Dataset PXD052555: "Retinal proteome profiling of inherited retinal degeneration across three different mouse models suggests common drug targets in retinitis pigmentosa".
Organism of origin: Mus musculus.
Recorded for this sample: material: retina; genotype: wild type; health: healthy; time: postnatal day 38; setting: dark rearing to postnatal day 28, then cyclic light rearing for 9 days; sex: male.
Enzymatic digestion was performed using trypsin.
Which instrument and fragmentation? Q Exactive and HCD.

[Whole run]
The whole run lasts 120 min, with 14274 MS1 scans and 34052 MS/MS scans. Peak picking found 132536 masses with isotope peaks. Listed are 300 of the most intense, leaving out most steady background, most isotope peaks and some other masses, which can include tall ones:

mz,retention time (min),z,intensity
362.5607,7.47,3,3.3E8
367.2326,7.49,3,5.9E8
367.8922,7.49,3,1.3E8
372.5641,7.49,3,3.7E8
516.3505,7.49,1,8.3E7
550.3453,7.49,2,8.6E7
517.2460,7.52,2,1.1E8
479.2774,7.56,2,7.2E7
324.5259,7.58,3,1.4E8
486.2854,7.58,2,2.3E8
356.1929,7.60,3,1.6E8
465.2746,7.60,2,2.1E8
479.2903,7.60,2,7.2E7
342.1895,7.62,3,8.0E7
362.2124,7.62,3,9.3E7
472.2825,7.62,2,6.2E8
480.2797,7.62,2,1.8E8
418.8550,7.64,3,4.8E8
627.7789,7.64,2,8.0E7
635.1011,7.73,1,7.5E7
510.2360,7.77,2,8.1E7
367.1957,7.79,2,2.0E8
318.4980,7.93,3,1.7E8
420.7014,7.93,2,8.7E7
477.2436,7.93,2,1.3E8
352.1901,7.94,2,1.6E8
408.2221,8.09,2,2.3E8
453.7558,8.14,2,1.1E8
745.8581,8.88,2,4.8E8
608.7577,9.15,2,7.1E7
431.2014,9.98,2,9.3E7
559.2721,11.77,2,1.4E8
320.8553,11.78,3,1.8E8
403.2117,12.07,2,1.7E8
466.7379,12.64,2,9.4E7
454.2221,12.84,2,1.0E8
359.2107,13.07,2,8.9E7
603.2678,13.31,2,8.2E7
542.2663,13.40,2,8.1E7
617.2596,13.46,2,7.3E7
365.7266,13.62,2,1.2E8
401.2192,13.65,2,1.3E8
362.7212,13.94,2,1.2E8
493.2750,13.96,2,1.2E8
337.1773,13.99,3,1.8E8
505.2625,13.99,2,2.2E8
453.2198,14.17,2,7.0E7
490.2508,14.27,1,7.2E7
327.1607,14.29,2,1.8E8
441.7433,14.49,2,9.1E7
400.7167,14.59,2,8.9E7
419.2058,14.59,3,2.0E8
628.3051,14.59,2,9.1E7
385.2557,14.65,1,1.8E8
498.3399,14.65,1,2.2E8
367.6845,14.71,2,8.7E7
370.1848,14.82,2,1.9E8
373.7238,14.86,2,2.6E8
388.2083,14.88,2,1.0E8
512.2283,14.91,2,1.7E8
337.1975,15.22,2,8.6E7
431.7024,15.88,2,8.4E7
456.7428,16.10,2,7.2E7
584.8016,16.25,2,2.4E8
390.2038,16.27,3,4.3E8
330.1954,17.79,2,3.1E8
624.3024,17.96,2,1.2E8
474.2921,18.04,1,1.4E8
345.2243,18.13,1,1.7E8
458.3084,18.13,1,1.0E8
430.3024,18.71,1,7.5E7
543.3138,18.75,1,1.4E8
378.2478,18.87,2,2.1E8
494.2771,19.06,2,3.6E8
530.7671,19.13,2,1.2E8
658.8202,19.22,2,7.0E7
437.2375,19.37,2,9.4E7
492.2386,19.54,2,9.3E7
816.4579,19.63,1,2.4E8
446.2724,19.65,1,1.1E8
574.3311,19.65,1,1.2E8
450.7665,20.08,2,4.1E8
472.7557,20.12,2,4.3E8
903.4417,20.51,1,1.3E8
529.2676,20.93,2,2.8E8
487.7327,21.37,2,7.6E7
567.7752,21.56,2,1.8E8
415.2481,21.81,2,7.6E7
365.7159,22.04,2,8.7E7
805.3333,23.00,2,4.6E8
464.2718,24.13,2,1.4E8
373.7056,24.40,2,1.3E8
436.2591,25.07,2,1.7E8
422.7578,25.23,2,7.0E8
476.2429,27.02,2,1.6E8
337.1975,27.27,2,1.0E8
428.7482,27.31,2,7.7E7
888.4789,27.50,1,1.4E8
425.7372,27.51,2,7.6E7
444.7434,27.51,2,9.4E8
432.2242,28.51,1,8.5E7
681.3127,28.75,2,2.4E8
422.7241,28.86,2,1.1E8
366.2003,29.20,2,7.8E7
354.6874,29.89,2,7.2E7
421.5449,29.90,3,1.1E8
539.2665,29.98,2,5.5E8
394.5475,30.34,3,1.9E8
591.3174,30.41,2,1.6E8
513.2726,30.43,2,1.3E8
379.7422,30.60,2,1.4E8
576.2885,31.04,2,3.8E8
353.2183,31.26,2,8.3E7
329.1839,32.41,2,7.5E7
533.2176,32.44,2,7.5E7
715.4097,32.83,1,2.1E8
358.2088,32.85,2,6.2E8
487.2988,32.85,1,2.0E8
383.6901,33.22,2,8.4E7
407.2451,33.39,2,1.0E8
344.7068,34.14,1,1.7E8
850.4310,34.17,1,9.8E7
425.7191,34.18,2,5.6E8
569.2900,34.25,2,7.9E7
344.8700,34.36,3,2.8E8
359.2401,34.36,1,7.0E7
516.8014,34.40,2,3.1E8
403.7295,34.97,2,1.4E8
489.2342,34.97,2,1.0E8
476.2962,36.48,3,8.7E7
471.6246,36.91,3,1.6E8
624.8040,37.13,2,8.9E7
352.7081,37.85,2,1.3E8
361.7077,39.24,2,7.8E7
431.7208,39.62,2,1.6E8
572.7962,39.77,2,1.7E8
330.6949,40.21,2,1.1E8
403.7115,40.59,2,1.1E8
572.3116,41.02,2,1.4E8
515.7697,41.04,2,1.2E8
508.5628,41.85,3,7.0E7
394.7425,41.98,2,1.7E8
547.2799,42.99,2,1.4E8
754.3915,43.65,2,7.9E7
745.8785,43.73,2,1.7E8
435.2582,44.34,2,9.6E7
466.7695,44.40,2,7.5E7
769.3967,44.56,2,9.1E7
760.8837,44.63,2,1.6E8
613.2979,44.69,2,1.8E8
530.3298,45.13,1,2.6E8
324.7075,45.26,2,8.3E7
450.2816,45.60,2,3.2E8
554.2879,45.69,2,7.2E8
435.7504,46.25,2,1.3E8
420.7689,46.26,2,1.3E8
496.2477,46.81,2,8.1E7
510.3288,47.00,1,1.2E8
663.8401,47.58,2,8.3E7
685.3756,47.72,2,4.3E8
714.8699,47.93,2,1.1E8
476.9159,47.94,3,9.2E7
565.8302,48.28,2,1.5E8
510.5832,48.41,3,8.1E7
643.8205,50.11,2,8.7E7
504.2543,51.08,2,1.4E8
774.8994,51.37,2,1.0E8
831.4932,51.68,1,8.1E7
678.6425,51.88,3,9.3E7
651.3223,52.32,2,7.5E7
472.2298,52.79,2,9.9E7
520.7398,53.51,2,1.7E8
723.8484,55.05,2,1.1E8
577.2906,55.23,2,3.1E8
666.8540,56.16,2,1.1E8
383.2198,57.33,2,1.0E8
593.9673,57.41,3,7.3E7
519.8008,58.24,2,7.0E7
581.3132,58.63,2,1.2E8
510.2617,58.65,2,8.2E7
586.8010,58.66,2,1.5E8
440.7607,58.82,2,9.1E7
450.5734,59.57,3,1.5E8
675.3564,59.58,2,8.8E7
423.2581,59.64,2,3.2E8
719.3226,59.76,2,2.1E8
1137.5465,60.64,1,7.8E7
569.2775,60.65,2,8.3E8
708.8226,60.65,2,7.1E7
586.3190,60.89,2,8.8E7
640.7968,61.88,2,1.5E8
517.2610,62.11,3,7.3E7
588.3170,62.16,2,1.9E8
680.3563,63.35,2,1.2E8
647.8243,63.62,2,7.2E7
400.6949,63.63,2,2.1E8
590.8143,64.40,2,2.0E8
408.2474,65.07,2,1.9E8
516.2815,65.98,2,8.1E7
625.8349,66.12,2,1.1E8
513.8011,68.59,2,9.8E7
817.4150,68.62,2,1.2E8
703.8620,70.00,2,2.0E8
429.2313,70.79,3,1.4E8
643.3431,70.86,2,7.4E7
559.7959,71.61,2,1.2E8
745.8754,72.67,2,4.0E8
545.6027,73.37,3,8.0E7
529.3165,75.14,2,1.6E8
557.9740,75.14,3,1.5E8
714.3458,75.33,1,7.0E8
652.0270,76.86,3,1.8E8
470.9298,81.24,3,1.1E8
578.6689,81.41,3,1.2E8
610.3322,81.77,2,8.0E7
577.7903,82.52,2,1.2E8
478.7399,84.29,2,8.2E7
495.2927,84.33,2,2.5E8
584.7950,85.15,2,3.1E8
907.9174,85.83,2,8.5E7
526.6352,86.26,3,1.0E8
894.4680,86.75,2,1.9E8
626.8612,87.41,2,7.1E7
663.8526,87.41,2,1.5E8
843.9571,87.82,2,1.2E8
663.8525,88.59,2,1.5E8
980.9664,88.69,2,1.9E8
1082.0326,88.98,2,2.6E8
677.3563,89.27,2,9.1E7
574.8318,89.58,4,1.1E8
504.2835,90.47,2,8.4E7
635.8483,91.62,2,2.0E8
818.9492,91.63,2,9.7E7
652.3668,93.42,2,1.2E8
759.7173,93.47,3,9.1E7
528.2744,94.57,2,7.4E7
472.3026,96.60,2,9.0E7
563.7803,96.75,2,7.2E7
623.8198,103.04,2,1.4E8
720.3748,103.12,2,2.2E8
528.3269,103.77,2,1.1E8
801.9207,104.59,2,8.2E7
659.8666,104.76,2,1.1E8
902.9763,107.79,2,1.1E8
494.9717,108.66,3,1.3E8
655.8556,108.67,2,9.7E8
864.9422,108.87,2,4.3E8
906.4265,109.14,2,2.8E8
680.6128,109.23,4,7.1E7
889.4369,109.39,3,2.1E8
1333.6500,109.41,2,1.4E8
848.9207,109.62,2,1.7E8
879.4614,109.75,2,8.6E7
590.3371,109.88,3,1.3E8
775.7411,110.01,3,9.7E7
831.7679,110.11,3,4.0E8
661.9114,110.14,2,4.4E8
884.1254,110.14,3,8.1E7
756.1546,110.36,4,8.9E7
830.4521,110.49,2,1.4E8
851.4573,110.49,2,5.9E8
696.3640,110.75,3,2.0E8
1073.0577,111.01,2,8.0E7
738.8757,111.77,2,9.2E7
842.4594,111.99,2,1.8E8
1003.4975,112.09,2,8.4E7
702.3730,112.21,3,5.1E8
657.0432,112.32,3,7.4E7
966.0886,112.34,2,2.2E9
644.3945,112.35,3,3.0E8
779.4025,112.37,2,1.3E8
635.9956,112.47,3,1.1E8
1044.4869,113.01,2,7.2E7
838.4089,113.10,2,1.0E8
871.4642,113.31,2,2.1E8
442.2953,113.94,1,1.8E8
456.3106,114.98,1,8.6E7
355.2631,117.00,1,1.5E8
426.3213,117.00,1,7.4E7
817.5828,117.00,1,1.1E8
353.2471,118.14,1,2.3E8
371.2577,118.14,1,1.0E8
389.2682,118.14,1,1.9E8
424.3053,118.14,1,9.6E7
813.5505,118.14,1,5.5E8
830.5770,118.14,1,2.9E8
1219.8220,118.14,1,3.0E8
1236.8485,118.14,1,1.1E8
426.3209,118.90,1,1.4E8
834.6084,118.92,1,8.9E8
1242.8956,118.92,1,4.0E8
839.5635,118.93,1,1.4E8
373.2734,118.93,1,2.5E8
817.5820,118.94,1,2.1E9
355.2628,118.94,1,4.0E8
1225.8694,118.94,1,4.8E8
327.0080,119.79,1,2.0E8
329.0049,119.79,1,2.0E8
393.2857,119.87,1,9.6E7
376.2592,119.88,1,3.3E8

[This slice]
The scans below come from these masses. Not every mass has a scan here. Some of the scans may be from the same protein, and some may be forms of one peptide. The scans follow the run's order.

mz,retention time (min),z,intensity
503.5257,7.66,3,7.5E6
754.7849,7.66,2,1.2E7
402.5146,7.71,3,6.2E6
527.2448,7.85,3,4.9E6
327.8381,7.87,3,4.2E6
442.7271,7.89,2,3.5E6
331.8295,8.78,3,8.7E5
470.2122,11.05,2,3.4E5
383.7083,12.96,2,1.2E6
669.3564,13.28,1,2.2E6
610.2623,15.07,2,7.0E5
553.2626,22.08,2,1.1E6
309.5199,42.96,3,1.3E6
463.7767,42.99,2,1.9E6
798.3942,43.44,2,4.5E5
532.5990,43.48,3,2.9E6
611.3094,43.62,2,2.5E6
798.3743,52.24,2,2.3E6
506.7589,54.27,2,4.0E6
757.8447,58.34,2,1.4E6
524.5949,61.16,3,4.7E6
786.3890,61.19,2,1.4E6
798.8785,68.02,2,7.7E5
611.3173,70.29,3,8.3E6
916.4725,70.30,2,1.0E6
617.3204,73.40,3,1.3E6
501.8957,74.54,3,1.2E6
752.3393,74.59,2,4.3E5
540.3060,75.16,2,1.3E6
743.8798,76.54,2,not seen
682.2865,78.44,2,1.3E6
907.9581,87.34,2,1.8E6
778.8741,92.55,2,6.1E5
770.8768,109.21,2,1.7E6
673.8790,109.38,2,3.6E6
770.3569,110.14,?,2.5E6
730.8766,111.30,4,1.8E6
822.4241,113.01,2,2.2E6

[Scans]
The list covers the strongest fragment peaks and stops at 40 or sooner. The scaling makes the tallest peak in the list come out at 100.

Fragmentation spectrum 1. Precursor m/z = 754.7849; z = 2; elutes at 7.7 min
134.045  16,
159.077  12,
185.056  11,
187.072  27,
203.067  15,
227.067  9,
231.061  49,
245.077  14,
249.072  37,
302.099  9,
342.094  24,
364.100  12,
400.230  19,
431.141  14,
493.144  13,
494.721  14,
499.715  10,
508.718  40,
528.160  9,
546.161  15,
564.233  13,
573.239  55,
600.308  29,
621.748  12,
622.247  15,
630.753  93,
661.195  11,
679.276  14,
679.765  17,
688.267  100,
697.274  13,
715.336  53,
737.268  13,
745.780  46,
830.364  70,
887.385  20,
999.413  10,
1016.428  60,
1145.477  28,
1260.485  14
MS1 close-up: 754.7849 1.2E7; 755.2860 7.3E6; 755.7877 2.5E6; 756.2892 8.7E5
Identified fragments: 134.045 y1 +D, 249.072 y2 +D, 364.100 y3 +D, 493.144 y4 +E, 400.230 b3 +KRD, 600.308 b5 +AE, 715.336 b6 +D, 830.364 b7 +D, 887.385 b8 +G, 1016.428 b9 +E, 508.718 b9^2+, 1145.477 b10 +E, 573.239 b10^2+, 630.753 b11^2+ +D, 688.267 b12^2+ +D, 231.061 y2-H2O, 661.195 y6-H2O, 499.715 b9-H2O^2+, 564.233 b10-H2O^2+, 621.748 b11-H2O^2+, 745.780 precursor-H2O^2+, 159.077 DA-CO internal, 187.072 DA internal, 227.067 ED-H2O internal, 245.077 ED internal, 302.099 DGE internal, 431.141 DAED internal, 622.247 b11-H2O^2+ isotope
Putative peptide: KRDAEDDGEEDDD
Confidence in the match: 99%
Alternatives: none found
Protein: Acidic leucine-rich nuclear phosphoprotein 32 family member E (Anp32e, P97822)

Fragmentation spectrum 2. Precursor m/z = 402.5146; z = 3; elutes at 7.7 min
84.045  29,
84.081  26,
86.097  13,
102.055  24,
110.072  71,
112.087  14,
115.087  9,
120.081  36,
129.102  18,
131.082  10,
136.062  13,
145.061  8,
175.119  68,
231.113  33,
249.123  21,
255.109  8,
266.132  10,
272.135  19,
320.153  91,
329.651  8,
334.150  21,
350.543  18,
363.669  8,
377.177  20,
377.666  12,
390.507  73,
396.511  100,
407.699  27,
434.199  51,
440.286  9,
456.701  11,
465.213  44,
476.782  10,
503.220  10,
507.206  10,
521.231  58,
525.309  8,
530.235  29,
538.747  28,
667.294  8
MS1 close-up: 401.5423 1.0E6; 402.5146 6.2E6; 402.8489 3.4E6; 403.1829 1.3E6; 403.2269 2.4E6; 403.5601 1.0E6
Identified fragments: 175.119 y1 +R, 377.177 y3 +SD, 434.199 y4 +G, 521.231 y5 +S, 329.651 y6^2+ +H, 407.699 y7^2+ +R, 465.213 y8^2+ +D, 538.747 y9^2+ +F, 272.135 y2-H2O, 503.220 y5-H2O, 456.701 y8-NH3^2+, 530.235 b4-H2O, 667.294 b5-H2O, 334.150 b5-H2O^2+, 377.666 b6-H2O^2+, 507.206 b9-H2O^2+, 102.055 a1, 249.123 a2, 396.511 precursor-H2O^3+, 145.061 SG internal, 84.045 immonium E-H2O, 110.072 immonium H, 112.087 immonium R-NH3, 120.081 immonium F
Putative peptide: EFDRHSGSDR
Confidence in the match: 99%
Alternatives: none found
Protein: SERPINE1 mRNA-binding protein 1 (Serbp1, Q9CY58)

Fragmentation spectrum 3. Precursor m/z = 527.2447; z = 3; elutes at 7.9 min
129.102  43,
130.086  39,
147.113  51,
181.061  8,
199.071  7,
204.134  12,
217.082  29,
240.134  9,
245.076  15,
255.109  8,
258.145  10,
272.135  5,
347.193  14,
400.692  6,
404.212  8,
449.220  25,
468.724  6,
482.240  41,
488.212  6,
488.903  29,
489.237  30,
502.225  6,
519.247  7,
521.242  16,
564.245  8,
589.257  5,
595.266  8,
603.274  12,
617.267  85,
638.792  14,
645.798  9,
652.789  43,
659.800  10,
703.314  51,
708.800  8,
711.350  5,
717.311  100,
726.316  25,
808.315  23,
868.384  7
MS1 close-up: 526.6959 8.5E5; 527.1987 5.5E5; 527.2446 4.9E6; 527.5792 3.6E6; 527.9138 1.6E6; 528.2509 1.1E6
Identified fragments: 147.113 y1 +K, 347.193 y3 +AE, 482.240 y8^2+, 488.903 y12^3+, 272.135 b2 +DR, 488.212 b4 +SE, 502.225 b8^2+, 617.267 b10^2+ +TE, 652.789 b11^2+ +A, 717.311 b12^2+ +E, 129.102 y1-H2O, 130.086 y1-NH3, 258.145 y2-H2O, 645.798 y11-H2O^2+, 255.109 b2-NH3, 708.800 b12-NH3^2+, 521.242 precursor-H2O^3+, 199.071 SE-H2O internal, 217.082 SE internal, 489.237 y12^3+ isotope
Putative peptide: DRSEEERTTEAEK
Confidence in the match: 99%
Alternatives: none found
Protein: Moesin (Msn, P26041)

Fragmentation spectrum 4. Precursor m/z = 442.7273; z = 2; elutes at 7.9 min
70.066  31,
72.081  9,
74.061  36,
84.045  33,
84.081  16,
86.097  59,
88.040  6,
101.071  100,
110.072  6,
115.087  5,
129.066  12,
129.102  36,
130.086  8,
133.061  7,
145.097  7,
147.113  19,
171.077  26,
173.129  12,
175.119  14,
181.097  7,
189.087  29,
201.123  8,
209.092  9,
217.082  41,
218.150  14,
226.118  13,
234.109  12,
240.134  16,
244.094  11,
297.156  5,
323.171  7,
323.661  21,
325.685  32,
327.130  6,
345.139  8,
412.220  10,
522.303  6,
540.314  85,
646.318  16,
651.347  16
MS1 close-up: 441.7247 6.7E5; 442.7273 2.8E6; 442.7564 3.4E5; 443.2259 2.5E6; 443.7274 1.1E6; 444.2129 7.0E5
Identified fragments: 147.113 y1 +K, 218.150 y2 +A, 540.314 y5 +PPQ, 217.082 b2 +TD, 345.139 b3 +Q, 129.102 y1-H2O, 130.086 y1-NH3, 201.123 y2-NH3, 651.347 y6-NH3, 327.130 b3-H2O, 74.061 a1, 189.087 a2, 297.156 PQA internal, 323.171 QPP internal, 70.066 immonium P, 84.045 immonium Q-NH3, 84.081 immonium K-NH3, 88.040 immonium D, 101.071 immonium Q
Putative peptide: TDQPPQAK
Confidence in the match: 99%
Alternatives: none found
Protein: Heat shock 70 kDa protein 4 (Hspa4, Q61316)

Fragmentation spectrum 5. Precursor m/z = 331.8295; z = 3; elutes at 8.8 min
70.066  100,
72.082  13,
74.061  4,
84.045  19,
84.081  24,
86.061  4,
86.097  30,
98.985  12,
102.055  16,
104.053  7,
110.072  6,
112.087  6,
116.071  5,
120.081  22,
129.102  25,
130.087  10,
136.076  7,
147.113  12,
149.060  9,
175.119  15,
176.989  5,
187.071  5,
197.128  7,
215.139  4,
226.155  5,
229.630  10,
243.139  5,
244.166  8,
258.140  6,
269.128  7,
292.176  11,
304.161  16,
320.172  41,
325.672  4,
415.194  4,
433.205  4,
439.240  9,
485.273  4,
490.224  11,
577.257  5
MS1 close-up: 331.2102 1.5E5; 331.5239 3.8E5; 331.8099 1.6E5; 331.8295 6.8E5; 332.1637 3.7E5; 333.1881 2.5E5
Identified fragments: 175.119 y1 +R, 304.161 y2 +E, 433.205 y3 +E, 490.224 y4 +G, 577.257 y5 +S, 320.172 b2 +RY, 415.194 y3-H2O, 292.176 a2, 187.071 GE internal, 70.066 immonium P, 84.045 immonium E-H2O, 102.055 immonium E, 112.087 immonium R-NH3, 136.076 immonium Y
Putative peptide: RYPSGEER
Confidence in the match: 99%
Alternatives: none found
Protein: NADH dehydrogenase [ubiquinone] iron-sulfur protein 8, mitochondrial (Ndufs8, Q8K3J1)

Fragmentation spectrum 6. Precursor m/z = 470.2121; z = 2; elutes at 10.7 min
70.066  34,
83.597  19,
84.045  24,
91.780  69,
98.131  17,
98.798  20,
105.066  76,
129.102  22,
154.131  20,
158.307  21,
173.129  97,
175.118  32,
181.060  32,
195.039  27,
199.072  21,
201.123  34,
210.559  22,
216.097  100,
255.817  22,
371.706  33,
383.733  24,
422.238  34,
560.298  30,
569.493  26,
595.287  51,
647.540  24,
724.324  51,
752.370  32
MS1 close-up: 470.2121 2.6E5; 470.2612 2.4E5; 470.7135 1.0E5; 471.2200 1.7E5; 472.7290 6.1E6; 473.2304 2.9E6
Identified fragments: 175.118 y1 +R, 595.287 y4 +YEQ, 724.324 y5 +E, 216.097 b2 +SQ, 199.072 b2-NH3, 84.045 immonium E-H2O
Putative peptide: SQEYEQR
Confidence in the match: 95%
Alternatives: none found
Protein: Cytoskeleton-associated protein 4 (Ckap4, Q8BMK4)

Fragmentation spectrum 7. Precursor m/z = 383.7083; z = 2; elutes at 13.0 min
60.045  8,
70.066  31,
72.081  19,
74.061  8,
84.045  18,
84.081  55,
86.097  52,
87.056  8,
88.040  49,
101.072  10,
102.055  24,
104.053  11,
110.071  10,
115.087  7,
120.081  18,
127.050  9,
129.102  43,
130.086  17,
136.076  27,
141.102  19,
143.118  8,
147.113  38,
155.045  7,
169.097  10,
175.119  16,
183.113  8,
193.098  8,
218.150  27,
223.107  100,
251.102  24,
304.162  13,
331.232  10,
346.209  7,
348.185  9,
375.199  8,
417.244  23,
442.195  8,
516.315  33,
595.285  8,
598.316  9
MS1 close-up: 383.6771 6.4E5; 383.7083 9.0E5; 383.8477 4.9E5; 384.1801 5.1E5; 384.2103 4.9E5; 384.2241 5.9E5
Identified fragments: 147.113 y1 +K, 346.209 y3 +AQ, 417.244 y4 +A, 516.315 y5 +V, 251.102 b2 +SY, 129.102 y1-H2O, 130.086 y1-NH3, 60.045 a1, 223.107 a2, 375.199 precursor-NH3^2+, 72.081 immonium V, 84.045 immonium Q-NH3, 84.081 immonium K-NH3, 101.072 immonium Q, 136.076 immonium Y
Putative peptide: SYVAAQK
Confidence in the match: 95%
Alternatives: none found
Protein: Tetratricopeptide repeat protein 8 (Ttc8, Q8VD72)

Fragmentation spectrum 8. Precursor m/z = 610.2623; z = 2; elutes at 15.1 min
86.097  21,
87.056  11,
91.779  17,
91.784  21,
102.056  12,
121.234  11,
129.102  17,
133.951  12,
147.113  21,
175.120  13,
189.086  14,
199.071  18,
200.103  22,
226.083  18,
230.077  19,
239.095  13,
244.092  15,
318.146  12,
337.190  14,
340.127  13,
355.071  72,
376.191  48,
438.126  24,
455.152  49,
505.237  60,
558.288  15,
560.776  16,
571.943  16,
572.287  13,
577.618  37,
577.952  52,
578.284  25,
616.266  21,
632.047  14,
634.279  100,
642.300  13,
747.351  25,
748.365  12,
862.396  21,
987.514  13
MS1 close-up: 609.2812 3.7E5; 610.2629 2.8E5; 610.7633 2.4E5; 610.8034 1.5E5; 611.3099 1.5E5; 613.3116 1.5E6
Identified fragments: 175.120 y1 +R, 376.191 y4 +GGS, 505.237 y5 +E, 634.279 y6 +E, 747.351 y7 +I, 862.396 y8 +D, 244.092 b2 +EN, 616.266 y6-H2O, 226.083 b2-H2O, 340.127 b3-H2O, 455.152 b4-H2O, 102.056 a1, 230.077 ND internal, 86.097 immonium L/I, 87.056 immonium N
Putative peptide: ENNDIEEGGSR
Confidence in the match: 99%
Alternatives: none found
Protein: Optineurin (Optn, Q8K3K8)

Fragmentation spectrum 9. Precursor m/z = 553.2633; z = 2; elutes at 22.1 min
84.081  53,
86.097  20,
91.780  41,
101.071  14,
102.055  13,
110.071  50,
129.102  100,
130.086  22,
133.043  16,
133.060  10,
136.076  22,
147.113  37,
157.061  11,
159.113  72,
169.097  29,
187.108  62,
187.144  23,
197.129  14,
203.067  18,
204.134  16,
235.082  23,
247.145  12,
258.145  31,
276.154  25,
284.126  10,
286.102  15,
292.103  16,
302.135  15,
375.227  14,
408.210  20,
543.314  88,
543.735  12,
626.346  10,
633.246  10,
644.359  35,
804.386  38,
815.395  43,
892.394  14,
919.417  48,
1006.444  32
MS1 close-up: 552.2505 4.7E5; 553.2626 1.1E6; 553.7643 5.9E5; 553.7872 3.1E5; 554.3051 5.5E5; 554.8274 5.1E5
Identified fragments: 147.113 y1 +K, 276.154 y2 +E, 375.227 y3 +V, 543.314 y5 +PA, 644.359 y6 +T, 804.386 y7 +C[Carbamidomethyl], 919.417 y8 +D, 1006.444 y9 +S, 187.108 b2 +VS, 302.135 b3 +D, 129.102 y1-H2O, 130.086 y1-NH3, 258.145 y2-H2O, 626.346 y6-H2O, 169.097 b2-H2O, 284.126 b3-H2O, 159.113 a2, 203.067 SD internal, 84.081 immonium K-NH3, 102.055 immonium E, 133.043 immonium C(cam)
Putative peptide: VSDC[Carbamidomethyl]TPAVEK
Confidence in the match: 99%
Alternatives: none found
Protein: Golgi reassembly-stacking protein 2 (Gorasp2, Q99JX3)

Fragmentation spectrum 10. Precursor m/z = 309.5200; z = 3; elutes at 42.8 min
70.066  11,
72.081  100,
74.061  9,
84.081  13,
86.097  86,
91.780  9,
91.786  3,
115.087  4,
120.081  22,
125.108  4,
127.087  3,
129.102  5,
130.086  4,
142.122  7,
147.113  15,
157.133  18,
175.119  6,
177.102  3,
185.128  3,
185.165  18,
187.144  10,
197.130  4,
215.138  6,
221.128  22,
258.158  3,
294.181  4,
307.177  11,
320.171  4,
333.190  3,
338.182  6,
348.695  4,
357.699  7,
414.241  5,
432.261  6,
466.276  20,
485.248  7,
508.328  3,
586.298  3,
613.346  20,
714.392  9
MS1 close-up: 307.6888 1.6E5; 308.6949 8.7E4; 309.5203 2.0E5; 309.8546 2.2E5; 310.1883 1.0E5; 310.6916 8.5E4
Identified fragments: 147.113 y1 +K, 74.061 y1^2+, 466.276 y3 +YR, 613.346 y4 +F, 307.177 y4^2+, 714.392 y5 +T, 357.699 y5^2+, 414.241 y6^2+ +L, 129.102 y1-H2O, 130.086 y1-NH3, 348.695 y5-H2O^2+, 185.165 a2, 187.144 LT-CO internal, 197.130 LT-H2O internal, 215.138 LT internal, 320.171 YR internal, 72.081 immonium V, 84.081 immonium K-NH3, 86.097 immonium L/I, 120.081 immonium F
Putative peptide: VLTFYRK
Confidence in the match: 99%
Alternatives: none found
Protein: Heat shock 70 kDa protein 4 (Hspa4, Q61316)

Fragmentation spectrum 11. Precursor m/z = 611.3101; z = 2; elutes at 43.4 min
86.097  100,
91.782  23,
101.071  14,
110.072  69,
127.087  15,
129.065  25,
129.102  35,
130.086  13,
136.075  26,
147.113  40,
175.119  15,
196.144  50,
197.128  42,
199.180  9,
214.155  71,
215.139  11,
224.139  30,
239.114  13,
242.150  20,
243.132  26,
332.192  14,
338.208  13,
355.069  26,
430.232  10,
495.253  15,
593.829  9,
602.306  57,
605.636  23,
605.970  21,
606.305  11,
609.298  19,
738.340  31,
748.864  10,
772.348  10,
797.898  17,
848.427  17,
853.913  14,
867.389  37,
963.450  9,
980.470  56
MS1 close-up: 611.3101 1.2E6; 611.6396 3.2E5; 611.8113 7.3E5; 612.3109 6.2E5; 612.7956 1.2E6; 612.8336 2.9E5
Identified fragments: 147.113 y1 +K, 332.192 y3 +GQ, 495.253 y4 +Y, 609.298 y5 +N, 738.340 y6 +E, 867.389 y7 +E, 980.470 y8 +L, 242.150 b2 +QI, 129.102 y1-H2O, 130.086 y1-NH3, 963.450 y8-NH3, 224.139 b2-H2O, 338.208 b3-NH3, 101.071 a1, 214.155 a2, 602.306 precursor-H2O^2+, 215.139 LE-CO internal, 243.132 LE internal, 86.097 immonium L/I, 136.075 immonium Y
Putative peptide: QILEENYGQK
Confidence in the match: 99%
Alternatives: none found
Protein: Farnesyl pyrophosphate synthase (Fdps, Q920E5)

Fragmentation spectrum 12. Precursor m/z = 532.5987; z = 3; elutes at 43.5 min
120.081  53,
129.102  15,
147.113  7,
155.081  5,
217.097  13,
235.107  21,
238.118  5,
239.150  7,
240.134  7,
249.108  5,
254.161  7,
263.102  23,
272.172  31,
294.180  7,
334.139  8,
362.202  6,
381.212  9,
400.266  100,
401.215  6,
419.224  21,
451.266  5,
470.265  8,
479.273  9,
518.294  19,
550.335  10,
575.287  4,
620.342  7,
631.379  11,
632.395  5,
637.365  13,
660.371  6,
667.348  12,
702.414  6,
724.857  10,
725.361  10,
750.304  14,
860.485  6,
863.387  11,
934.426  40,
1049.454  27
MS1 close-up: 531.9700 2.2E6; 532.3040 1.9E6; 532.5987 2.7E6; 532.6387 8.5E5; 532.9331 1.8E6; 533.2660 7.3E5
Identified fragments: 147.113 y1 +K, 400.266 y3 +PR, 575.287 y9^2+, 667.348 y11^2+ +AI, 724.857 y12^2+ +D, 263.102 b2 +FD, 334.139 b3 +A, 129.102 y1-H2O, 235.107 a2, 254.161 PR internal, 120.081 immonium F, 725.361 y12^2+ isotope
Putative peptide: FDAIYRGEEDPRK
Confidence in the match: 99%
Alternatives: none found
Protein: Calcium-dependent secretion activator 1 (Cadps, Q80TJ1)

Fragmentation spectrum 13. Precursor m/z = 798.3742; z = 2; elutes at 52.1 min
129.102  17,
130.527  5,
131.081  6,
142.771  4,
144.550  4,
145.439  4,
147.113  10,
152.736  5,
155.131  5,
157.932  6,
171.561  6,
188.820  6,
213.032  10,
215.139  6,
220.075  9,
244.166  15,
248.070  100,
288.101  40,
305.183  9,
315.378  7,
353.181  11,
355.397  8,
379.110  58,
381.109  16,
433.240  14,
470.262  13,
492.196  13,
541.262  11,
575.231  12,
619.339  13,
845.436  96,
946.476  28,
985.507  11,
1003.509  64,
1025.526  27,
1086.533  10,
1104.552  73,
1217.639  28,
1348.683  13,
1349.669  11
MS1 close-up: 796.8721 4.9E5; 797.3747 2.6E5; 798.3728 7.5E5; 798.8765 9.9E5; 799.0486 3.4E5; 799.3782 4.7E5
Identified fragments: 147.113 y1 +K, 305.183 y3 +SA, 433.240 y4 +Q, 619.339 y6 +SV, 845.436 y8 +PE, 946.476 y9 +T, 1003.509 y10 +G, 1104.552 y11 +T, 1217.639 y12 +L, 1348.683 y13 +M, 248.070 b2 +SC[Carbamidomethyl], 379.110 b3 +M, 492.196 b4 +L, 129.102 y1-H2O, 1086.533 y11-H2O, 575.231 b5-H2O, 220.075 a2, 215.139 LT internal, 541.262 PESVQ internal
Putative peptide: SC[Carbamidomethyl]MLTGTPESVQSAK
Confidence in the match: 99%
Alternatives: none found
Protein: Far upstream element-binding protein 1 (Fubp1, Q91WJ8)

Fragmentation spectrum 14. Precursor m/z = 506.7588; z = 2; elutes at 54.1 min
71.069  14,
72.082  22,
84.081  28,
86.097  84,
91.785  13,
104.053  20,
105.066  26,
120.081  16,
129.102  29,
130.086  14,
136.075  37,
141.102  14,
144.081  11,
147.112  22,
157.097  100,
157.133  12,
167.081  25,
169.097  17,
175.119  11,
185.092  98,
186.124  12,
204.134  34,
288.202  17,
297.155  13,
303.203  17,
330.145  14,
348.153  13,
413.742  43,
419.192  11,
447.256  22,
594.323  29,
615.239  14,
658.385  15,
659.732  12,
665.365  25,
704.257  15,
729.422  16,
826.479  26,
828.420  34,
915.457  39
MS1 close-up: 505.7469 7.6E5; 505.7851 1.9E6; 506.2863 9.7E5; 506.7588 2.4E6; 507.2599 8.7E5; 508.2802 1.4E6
Identified fragments: 147.112 y1 +K, 204.134 y2 +G, 303.203 y3 +V, 447.256 y5 +GS, 594.323 y6 +F, 665.365 y7 +A, 828.420 y8 +Y, 915.457 y9 +S, 185.092 b2 +PS, 348.153 b3 +Y, 419.192 b4 +A, 129.102 y1-H2O, 130.086 y1-NH3, 186.124 y2-H2O, 167.081 b2-H2O, 330.145 b3-H2O, 157.097 a2, 72.082 immonium V, 84.081 immonium K-NH3, 120.081 immonium F, 136.075 immonium Y
Putative peptide: PSYAFGSVGK
Confidence in the match: 99%
Alternatives: none found
Protein: Peptidyl-prolyl cis-trans isomerase FKBP4 (Fkbp4, P30416)

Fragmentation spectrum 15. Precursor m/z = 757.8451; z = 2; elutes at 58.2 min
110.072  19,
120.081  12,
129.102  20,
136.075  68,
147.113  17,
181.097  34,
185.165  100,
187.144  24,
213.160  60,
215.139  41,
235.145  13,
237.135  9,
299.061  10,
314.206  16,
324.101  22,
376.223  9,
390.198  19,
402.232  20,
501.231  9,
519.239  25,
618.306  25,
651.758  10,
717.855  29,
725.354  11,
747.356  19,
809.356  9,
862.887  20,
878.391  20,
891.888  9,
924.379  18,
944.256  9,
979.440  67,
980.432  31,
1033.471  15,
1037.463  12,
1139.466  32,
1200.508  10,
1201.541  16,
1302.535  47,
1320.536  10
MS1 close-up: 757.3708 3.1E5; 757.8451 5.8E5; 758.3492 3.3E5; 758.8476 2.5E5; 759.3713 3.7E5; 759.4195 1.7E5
Identified fragments: 147.113 y1 +K, 390.198 y4 +GGE, 519.239 y5 +E, 618.306 y6 +V, 747.356 y7 +E, 878.391 y8 +M, 979.440 y9 +T, 1139.466 y10 +C[Carbamidomethyl], 1302.535 y11 +Y, 213.160 b2 +IV, 376.223 b3 +Y, 129.102 y1-H2O, 501.231 y5-H2O, 185.165 a2, 324.101 YC[Carbamidomethyl] internal, 136.075 immonium Y
Putative peptide: IVYC[Carbamidomethyl]TMEVEGGEK
Confidence in the match: 99%
Alternatives: none found
Protein: Calcium-dependent secretion activator 1 (Cadps, Q80TJ1) (or a close relative)
Probably mixed in: TIVYLDGSTQTC[Carbamidomethyl]R, charge 2, m/z 757.37; its peaks: 215.139 b2, 314.206 b3, 809.356 y7, 924.379 y8, 1037.463 y9

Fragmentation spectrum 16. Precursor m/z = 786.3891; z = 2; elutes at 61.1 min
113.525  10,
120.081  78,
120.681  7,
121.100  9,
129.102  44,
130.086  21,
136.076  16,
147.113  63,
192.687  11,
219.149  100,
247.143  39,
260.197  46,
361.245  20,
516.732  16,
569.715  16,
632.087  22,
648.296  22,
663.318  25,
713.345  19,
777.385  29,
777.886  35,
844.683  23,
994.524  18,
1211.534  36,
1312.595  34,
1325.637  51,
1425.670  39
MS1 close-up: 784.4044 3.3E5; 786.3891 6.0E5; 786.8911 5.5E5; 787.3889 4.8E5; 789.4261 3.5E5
Identified fragments: 147.113 y1 +K, 260.197 y2 +L, 361.245 y3 +T, 994.524 y8, 1325.637 y11 +SED, 663.318 y11^2+, 247.143 b2 +FV, 1211.534 b10, 1312.595 b11 +T, 1425.670 b12 +L, 713.345 b12^2+, 129.102 y1-H2O, 130.086 y1-NH3, 219.149 a2, 777.385 precursor-H2O^2+, 777.886 precursor-NH3^2+, 120.081 immonium F
Putative peptide: FVSEDDRNTFTLK
Confidence in the match: 90%
Alternatives: none found
Protein: Heat shock 70 kDa protein 4 (Hspa4, Q61316)

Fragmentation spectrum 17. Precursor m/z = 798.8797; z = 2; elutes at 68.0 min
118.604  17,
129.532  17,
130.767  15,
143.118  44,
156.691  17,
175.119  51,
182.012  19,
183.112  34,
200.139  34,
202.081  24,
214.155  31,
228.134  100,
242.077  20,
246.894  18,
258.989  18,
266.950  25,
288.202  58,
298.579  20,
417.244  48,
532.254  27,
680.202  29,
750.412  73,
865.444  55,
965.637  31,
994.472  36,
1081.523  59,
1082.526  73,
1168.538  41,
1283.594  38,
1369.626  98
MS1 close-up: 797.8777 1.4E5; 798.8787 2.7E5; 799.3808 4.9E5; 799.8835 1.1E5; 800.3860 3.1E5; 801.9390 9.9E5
Identified fragments: 175.119 y1 +R, 288.202 y2 +I, 417.244 y3 +E, 750.412 y6 +SFV, 865.444 y7 +D, 994.472 y8 +E, 1081.523 y9 +S, 1168.538 y10 +S, 1369.626 y13 +SGG, 228.134 b2 +LN, 532.254 y9-H2O^2+, 200.139 a2, 202.081 NS internal, 1082.526 y9 isotope
Putative peptide: LNSGGSSEDSFVEIR
Confidence in the match: 99%
Alternatives: none found
Protein: Optineurin (Optn, Q8K3K8)

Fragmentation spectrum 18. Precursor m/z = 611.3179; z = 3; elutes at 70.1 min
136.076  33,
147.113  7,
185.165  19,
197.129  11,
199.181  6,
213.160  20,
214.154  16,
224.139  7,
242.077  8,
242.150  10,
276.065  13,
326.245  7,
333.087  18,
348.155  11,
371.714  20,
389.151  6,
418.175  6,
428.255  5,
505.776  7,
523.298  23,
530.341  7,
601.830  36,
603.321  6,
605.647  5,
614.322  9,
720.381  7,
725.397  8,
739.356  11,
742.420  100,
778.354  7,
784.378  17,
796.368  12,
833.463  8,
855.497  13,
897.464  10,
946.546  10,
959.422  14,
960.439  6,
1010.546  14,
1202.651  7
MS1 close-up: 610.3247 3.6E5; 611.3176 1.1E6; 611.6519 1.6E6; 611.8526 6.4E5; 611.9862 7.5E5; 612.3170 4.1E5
Identified fragments: 147.113 y1 +K, 530.341 y4 +RVQ, 742.420 y6 +PD, 371.714 y6^2+, 855.497 y7 +I, 428.255 y7^2+, 1202.651 y10 +PSY, 601.830 y10^2+, 739.356 y12^2+ +C[Carbamidomethyl]D, 242.150 b2 +QL, 725.397 y6-NH3, 224.139 b2-H2O, 796.368 b7-H2O, 959.422 b8-H2O, 214.154 a2, 605.647 precursor-NH3^3+, 276.065 C[Carbamidomethyl]D internal, 348.155 PSY internal, 389.151 IC[Carbamidomethyl]D internal, 136.076 immonium Y
Putative peptide: QLIC[Carbamidomethyl]DPSYIPDRVQK
Confidence in the match: 99%
Alternatives: none found
Protein: Rab GDP dissociation inhibitor alpha (Gdi1, P50396)
Probably mixed in: LVLLNM[Oxidation]PGPPR, charge 2, m/z 611.85; its peaks: 213.160 b2, 326.245 b3, 523.298 y5, 784.378 y7, 897.464 y8, 1010.546 y9

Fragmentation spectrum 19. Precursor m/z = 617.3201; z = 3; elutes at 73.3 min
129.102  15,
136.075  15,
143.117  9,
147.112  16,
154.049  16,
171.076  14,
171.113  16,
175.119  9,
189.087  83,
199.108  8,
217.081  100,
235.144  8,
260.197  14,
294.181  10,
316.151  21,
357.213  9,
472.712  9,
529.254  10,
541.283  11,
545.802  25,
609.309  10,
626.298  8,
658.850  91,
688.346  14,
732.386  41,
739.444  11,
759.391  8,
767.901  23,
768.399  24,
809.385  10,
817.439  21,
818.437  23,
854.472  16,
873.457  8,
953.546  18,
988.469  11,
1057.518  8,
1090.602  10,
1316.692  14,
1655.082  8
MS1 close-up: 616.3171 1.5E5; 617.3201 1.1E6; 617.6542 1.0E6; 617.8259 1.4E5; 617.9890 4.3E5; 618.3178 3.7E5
Identified fragments: 147.112 y1 +K, 260.197 y2 +I, 739.444 y6, 854.472 y7 +D, 953.546 y8 +V, 1090.602 y9 +H, 545.802 y9^2+, 1316.692 y11 +PE, 658.850 y11^2+, 732.386 y12^2+ +F, 767.901 y13^2+ +A, 817.439 y14^2+ +V, 217.081 b2 +SE, 316.151 b3 +V, 129.102 y1-H2O, 759.391 y13-NH3^2+, 189.087 a2, 143.117 VA-CO internal, 171.113 VA internal, 768.399 y13^2+ isotope
Putative peptide: SEVAFPEHVDTQHLIK
Confidence in the match: 99%
Alternatives: none found
Protein: Tetratricopeptide repeat protein 8 (Ttc8, Q8VD72)

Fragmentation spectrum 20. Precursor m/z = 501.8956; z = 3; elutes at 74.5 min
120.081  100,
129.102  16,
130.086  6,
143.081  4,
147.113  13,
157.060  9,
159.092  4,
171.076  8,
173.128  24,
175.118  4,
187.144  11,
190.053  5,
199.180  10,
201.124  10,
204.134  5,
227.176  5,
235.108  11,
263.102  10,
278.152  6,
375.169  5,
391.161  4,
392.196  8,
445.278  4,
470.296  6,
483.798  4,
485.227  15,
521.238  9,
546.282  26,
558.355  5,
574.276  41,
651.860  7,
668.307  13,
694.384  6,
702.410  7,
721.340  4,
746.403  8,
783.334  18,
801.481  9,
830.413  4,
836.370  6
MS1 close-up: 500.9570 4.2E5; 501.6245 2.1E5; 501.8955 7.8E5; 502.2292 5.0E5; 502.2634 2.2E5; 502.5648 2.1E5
Identified fragments: 147.113 y1 +K, 278.152 y2 +M, 392.196 y3 +N, 521.238 y4 +E, 668.307 y5 +F, 783.334 y6 +D, 574.276 b6, 721.340 b7 +F, 836.370 b8 +D, 129.102 y1-H2O, 130.086 y1-NH3, 375.169 y3-NH3, 485.227 b5-H2O, 546.282 a6, 235.108 FD-CO internal, 263.102 FD internal, 391.161 FEN internal, 120.081 immonium F
Putative peptide: RMAGSAFDFENMK
Confidence in the match: 99%
Alternatives: none found
Protein: Rab GDP dissociation inhibitor alpha (Gdi1, P50396)

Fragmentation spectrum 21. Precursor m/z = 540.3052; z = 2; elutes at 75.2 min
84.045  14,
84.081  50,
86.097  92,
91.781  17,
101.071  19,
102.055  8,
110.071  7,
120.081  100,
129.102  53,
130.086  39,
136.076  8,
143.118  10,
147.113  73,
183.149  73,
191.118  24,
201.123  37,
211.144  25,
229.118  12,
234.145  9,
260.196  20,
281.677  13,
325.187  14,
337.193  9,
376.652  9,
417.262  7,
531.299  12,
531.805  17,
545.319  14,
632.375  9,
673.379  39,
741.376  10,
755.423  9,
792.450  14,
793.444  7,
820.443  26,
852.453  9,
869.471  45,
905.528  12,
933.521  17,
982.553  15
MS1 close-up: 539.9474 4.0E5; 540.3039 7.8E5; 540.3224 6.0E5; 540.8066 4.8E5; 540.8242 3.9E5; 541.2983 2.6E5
Identified fragments: no assignments
Putative peptide: no reliable match

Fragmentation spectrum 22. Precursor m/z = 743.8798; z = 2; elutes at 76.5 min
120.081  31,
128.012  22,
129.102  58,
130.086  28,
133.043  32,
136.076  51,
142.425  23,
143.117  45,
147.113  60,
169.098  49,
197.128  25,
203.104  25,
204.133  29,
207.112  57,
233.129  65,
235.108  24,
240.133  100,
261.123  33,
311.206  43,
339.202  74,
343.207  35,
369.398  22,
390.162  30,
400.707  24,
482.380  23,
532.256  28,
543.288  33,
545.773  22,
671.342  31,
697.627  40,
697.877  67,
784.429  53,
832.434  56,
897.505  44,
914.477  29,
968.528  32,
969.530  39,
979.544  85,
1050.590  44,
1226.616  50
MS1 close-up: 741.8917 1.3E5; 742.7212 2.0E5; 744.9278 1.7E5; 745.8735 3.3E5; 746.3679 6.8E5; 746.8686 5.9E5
Identified fragments: 343.207 y3 +APR, 543.288 y5 +AE, 671.342 y6 +Q, 784.429 y7 +L, 897.505 y8 +L, 968.528 y9 +A, 1226.616 y11 +EE, 261.123 b2 +PY, 390.162 b3 +E, 233.129 a2, 136.076 immonium Y, 969.530 y9 isotope
Putative peptide: PYEEALLQAEAPR
Confidence in the match: 99%
Alternatives: none found
Protein: Spliceosome associated factor 3, U4/U6 recycling protein (Sart3, Q9JLI8)

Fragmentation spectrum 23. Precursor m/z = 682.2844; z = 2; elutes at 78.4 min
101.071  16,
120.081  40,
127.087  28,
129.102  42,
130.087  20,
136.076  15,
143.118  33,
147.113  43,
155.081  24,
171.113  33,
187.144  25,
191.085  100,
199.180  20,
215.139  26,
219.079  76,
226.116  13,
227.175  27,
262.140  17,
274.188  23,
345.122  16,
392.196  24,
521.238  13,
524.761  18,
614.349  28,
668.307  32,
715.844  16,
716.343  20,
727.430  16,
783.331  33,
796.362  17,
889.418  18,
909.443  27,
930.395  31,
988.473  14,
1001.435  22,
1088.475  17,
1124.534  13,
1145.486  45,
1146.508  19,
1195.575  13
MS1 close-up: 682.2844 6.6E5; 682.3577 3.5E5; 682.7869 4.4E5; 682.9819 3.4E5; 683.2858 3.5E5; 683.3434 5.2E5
Relative to scan 20, this peptide measures about 140.11 Da lighter. Recurring here: that scan's y1, y3, y4, y5 and y6.
Identified fragments: 147.113 y1 +K, 392.196 y3 +NM, 521.238 y4 +E, 668.307 y5 +F, 783.331 y6 +D, 930.395 y7 +F, 1001.435 y8 +A, 1088.475 y9 +S, 1145.486 y10 +G, 219.079 b2 +M[Oxidation]A, 129.102 y1-H2O, 130.087 y1-NH3, 155.081 b2-CH4SO, 345.122 b4-H2O, 191.085 a2, 120.081 immonium F
Putative peptide: M[Oxidation]AGSAFDFENMK
Confidence in the match: 99%
Alternatives: none found
Protein: Rab GDP dissociation inhibitor alpha (Gdi1, P50396)

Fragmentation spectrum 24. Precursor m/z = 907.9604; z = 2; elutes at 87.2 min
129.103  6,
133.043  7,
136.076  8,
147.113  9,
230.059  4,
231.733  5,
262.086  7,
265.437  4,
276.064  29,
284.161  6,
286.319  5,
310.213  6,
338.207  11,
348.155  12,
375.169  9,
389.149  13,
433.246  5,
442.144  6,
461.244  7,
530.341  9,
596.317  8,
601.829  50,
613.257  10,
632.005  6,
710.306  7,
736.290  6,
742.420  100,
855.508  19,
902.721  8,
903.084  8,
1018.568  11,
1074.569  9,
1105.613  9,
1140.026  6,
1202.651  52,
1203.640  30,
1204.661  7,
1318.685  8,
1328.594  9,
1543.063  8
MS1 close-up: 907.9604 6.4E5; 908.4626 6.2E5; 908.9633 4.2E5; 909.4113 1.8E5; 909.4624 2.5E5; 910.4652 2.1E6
Against scan 18, the neutral mass is about 17.03 Da lighter. Recurring here: that scan's y1, y4, y6, y7, y10 and y10^2+.
Identified fragments: 147.113 y1 +K, 530.341 y4 +RVQ, 742.420 y6 +PD, 855.508 y7 +I, 1018.568 y8 +Y, 1105.613 y9 +S, 1202.651 y10 +P, 601.829 y10^2+, 338.207 b3 +[Gln->pyro-Glu]-QLI, 613.257 b5 +C[Carbamidomethyl]D, 129.103 y1-H2O, 310.213 a3, 276.064 C[Carbamidomethyl]D internal, 348.155 PSY internal, 389.149 IC[Carbamidomethyl]D internal, 596.317 PDRVQ internal, 133.043 immonium C(cam), 136.076 immonium Y
Putative peptide: [Gln->pyro-Glu]-QLIC[Carbamidomethyl]DPSYIPDRVQK
Confidence in the match: 99%
Alternatives: none found
Protein: Rab GDP dissociation inhibitor alpha (Gdi1, P50396)

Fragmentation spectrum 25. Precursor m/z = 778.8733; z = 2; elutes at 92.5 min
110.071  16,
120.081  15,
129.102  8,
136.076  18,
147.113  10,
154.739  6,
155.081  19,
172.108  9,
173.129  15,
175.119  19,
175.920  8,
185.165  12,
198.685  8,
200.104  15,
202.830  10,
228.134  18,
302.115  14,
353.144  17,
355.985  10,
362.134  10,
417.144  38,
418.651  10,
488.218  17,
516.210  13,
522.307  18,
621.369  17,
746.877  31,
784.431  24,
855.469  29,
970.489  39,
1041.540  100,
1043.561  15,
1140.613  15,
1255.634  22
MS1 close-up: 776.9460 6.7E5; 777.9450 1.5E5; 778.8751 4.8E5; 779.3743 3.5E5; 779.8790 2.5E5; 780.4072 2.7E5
Identified fragments: 175.119 y1 +R, 522.307 y4 +TFV, 621.369 y5 +V, 784.431 y6 +Y, 855.469 y7 +A, 970.489 y8 +D, 1041.540 y9 +A, 1140.613 y10 +V, 1255.634 y11 +D, 155.081 b2 +PG, 302.115 b3 +M[Oxidation], 417.144 b4 +D, 516.210 b5 +V, 353.144 b4-CH4SO, 488.218 a5, 746.877 precursor-CH4SO^2+, 362.134 M[Oxidation]DV internal, 120.081 immonium F, 136.076 immonium Y
Putative peptide: PGM[Oxidation]DVADAYVTFVR
Confidence in the match: 60%
Alternatives: P[Oxidation]GMDVADAYVTFVR 35%
The peaks do not settle the modification site.
Protein: Calcium-dependent secretion activator 1 (Cadps, Q80TJ1)

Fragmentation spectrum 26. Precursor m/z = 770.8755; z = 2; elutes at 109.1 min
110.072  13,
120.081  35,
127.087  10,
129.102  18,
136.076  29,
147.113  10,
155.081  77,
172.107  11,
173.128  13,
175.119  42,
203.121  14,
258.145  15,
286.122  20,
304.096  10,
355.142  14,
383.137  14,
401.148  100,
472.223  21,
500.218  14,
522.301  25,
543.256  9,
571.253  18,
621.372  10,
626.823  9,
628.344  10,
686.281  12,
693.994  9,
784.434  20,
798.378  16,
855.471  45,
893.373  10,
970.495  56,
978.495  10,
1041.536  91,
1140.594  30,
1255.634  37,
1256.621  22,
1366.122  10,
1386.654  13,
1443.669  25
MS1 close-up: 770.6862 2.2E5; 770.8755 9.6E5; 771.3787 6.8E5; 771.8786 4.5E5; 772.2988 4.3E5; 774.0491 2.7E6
Identified fragments: 175.119 y1 +R, 522.301 y4 +TFV, 621.372 y5 +V, 784.434 y6 +Y, 855.471 y7 +A, 970.495 y8 +D, 1041.536 y9 +A, 1140.594 y10 +V, 1255.634 y11 +D, 155.081 b2 +PG, 286.122 b3 +M, 401.148 b4 +D, 500.218 b5 +V, 571.253 b6 +A, 686.281 b7 +D, 383.137 b4-H2O, 127.087 a2, 472.223 a5, 543.256 a6, 304.096 GMD internal, 120.081 immonium F, 136.076 immonium Y
Putative peptide: PGMDVADAYVTFVR
Confidence in the match: 99%
Alternatives: none found
Protein: Calcium-dependent secretion activator 1 (Cadps, Q80TJ1)

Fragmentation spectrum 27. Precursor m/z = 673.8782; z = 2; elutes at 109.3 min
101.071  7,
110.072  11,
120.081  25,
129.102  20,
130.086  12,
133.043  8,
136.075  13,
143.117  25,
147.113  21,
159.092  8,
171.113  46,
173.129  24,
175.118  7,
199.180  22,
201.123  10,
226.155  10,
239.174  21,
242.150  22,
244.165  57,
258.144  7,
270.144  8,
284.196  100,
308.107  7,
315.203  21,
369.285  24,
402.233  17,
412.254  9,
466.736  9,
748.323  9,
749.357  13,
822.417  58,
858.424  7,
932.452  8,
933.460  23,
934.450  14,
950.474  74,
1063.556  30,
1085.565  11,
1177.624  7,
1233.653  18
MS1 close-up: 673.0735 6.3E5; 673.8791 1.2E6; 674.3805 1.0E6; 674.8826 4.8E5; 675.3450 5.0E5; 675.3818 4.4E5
Identified fragments: 147.113 y1 +K, 244.165 y2 +P, 315.203 y3 +A, 402.233 y4 +S, 822.417 y7 +FC[Carbamidomethyl]L, 950.474 y8 +Q, 1063.556 y9 +I, 1233.653 y11 +GL, 171.113 b2 +IG, 284.196 b3 +L, 129.102 y1-H2O, 130.086 y1-NH3, 226.155 y2-H2O, 466.736 y8-H2O^2+, 143.117 a2, 173.129 LS-CO internal, 201.123 LS internal, 242.150 IQ internal, 308.107 FC[Carbamidomethyl] internal, 412.254 GLIQ internal, 101.071 immonium Q, 120.081 immonium F, 133.043 immonium C(cam)
Putative peptide: IGLIQFC[Carbamidomethyl]LSAPK
Confidence in the match: 99%
Alternatives: none found
Protein: T-complex protein 1 subunit delta (Cct4, P80315)

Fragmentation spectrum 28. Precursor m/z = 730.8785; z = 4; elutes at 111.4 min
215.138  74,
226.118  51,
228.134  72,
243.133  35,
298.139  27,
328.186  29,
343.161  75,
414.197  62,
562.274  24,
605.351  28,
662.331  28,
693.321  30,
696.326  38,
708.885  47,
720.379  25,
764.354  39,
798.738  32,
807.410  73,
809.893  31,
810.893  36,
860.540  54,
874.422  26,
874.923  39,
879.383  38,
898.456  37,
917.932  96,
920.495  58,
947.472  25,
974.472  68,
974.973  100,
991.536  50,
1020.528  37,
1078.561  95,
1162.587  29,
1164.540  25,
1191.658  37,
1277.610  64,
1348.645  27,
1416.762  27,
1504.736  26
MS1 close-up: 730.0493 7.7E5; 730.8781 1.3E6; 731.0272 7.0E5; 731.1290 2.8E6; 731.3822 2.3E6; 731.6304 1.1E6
Identified fragments: 605.351 y5, 720.379 y6 +D, 807.410 y7 +S, 920.495 y8 +L, 991.536 y9 +A, 1078.561 y10 +S, 1191.658 y11 +L, 1416.762 y14 +PGA, 708.885 y14^2+, 798.738 y24^3+, 898.456 y27^3+ +DAL, 228.134 b2 +[Carbamidomethyl]-VA, 343.161 b3 +D, 414.197 b4 +A, 696.326 b14^2+, 1504.736 b15 +L, 226.118 PGA internal
Putative peptide: [Carbamidomethyl]-VADALANAAGHLDDLPGALSALSDLHAHK
Confidence in the match: 35%
Alternatives: none found
Protein: a variant or close relative of Hemoglobin subunit alpha (Hba, P01942), if the peptide is right

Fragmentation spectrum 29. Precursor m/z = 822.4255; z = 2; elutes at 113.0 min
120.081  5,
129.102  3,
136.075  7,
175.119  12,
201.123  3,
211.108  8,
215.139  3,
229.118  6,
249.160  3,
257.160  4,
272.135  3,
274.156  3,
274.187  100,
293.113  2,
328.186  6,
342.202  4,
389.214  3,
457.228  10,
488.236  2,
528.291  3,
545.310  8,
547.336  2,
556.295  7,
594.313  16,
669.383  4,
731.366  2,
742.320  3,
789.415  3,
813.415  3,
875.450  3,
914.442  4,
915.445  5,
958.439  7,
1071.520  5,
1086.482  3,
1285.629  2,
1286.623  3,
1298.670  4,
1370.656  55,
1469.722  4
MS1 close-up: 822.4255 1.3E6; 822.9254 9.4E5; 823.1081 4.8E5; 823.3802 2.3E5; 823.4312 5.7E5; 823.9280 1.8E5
Identified fragments: 175.119 y1 +R, 274.187 y2 +V, 389.214 y3 +D, 545.310 y4 +R, 488.236 y7^2+ +WED, 594.313 y9^2+ +VL, 229.118 b2 +[Acetyl]-SV, 342.202 b3 +L, 457.228 b4 +D, 556.295 b5 +V, 669.383 b6 +L, 1370.656 b11, 1469.722 b12 +V, 257.160 y2-NH3, 528.291 y4-NH3, 958.439 y7-NH3, 1071.520 y8-NH3, 211.108 b2-H2O, 201.123 a2, 813.415 precursor-H2O^2+, 272.135 DR internal, 328.186 VLD internal
Putative peptide: [Acetyl]-SVLDVLWEDRDVR
Confidence in the match: 99%
Alternatives: none found
Protein: BBSome complex member BBS5 (Bbs5, Q9CZQ9)

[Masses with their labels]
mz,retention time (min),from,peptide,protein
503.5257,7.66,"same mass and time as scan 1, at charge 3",KRDAEDDGEEDDD,Anp32e
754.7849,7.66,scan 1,KRDAEDDGEEDDD,Anp32e
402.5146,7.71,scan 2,EFDRHSGSDR,Serbp1
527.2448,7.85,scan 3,DRSEEERTTEAEK,Msn
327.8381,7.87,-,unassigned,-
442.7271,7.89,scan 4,TDQPPQAK,Hspa4
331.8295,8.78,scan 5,RYPSGEER,Ndufs8
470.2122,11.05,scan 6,SQEYEQR,Ckap4
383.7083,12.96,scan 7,SYVAAQK,Ttc8
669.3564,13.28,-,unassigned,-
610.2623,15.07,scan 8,ENNDIEEGGSR,Optn
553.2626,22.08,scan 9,VSDC[Carbamidomethyl]TPAVEK,Gorasp2
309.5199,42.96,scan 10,VLTFYRK,Hspa4
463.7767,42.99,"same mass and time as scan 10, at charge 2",VLTFYRK,Hspa4
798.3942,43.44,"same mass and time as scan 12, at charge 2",FDAIYRGEEDPRK,Cadps
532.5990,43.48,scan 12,FDAIYRGEEDPRK,Cadps
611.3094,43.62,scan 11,QILEENYGQK,Fdps
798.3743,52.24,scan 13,SC[Carbamidomethyl]MLTGTPESVQSAK,Fubp1
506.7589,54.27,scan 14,PSYAFGSVGK,Fkbp4
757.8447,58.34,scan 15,IVYC[Carbamidomethyl]TMEVEGGEK,Cadps (or a close relative)
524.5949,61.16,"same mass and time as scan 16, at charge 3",FVSEDDRNTFTLK,Hspa4
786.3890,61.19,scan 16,FVSEDDRNTFTLK,Hspa4
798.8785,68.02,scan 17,LNSGGSSEDSFVEIR,Optn
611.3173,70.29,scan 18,QLIC[Carbamidomethyl]DPSYIPDRVQK,Gdi1
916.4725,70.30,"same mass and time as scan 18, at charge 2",QLIC[Carbamidomethyl]DPSYIPDRVQK,Gdi1
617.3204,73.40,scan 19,SEVAFPEHVDTQHLIK,Ttc8
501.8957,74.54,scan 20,RMAGSAFDFENMK,Gdi1
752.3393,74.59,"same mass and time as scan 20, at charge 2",RMAGSAFDFENMK,Gdi1
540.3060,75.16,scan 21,unassigned,-
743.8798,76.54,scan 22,PYEEALLQAEAPR,Sart3
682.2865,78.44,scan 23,M[Oxidation]AGSAFDFENMK,Gdi1
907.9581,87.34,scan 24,[Gln->pyro-Glu]-QLIC[Carbamidomethyl]DPSYIPDRVQK,Gdi1
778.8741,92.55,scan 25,PGM[Oxidation]DVADAYVTFVR (site uncertain),Cadps
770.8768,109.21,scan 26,PGMDVADAYVTFVR,Cadps
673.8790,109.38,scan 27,IGLIQFC[Carbamidomethyl]LSAPK,Cct4
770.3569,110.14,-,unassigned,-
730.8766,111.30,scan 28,[Carbamidomethyl]-VADALANAAGHLDDLPGALSALSDLHAHK (only a guess),"a variant or close relative of Hba, if the peptide is right"
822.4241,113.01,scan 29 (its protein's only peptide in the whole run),[Acetyl]-SVLDVLWEDRDVR,Bbs5 (rests on one peptide)

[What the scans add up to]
- Scans 4, 10 and 16: 3 peptides of Heat shock 70 kDa protein 4 (Hspa4, Q61316). These scans cover residues 431-437, 563-570 and 640-652 of its 841 residues.
- Scans 7 and 19: 2 peptides of Tetratricopeptide repeat protein 8 (Ttc8, Q8VD72). These scans cover residues 484-506 of its 515 residues.
- Scans 8 and 17: 2 peptides of Optineurin (Optn, Q8K3K8). These scans cover residues 178-192 and 505-515 of its 584 residues.
- Scans 12, 15, 25 and 26: 3 peptides of Calcium-dependent secretion activator 1 (Cadps, Q80TJ1). These scans cover residues 239-251, 416-428 and 1227-1240 of its 1355 residues. 1 of the peptides could also come from a close relative.
- Scans 18, 20, 23 and 24: 3 peptides of Rab GDP dissociation inhibitor alpha (Gdi1, P50396). These scans cover residues 279-293 and 423-435 of its 447 residues.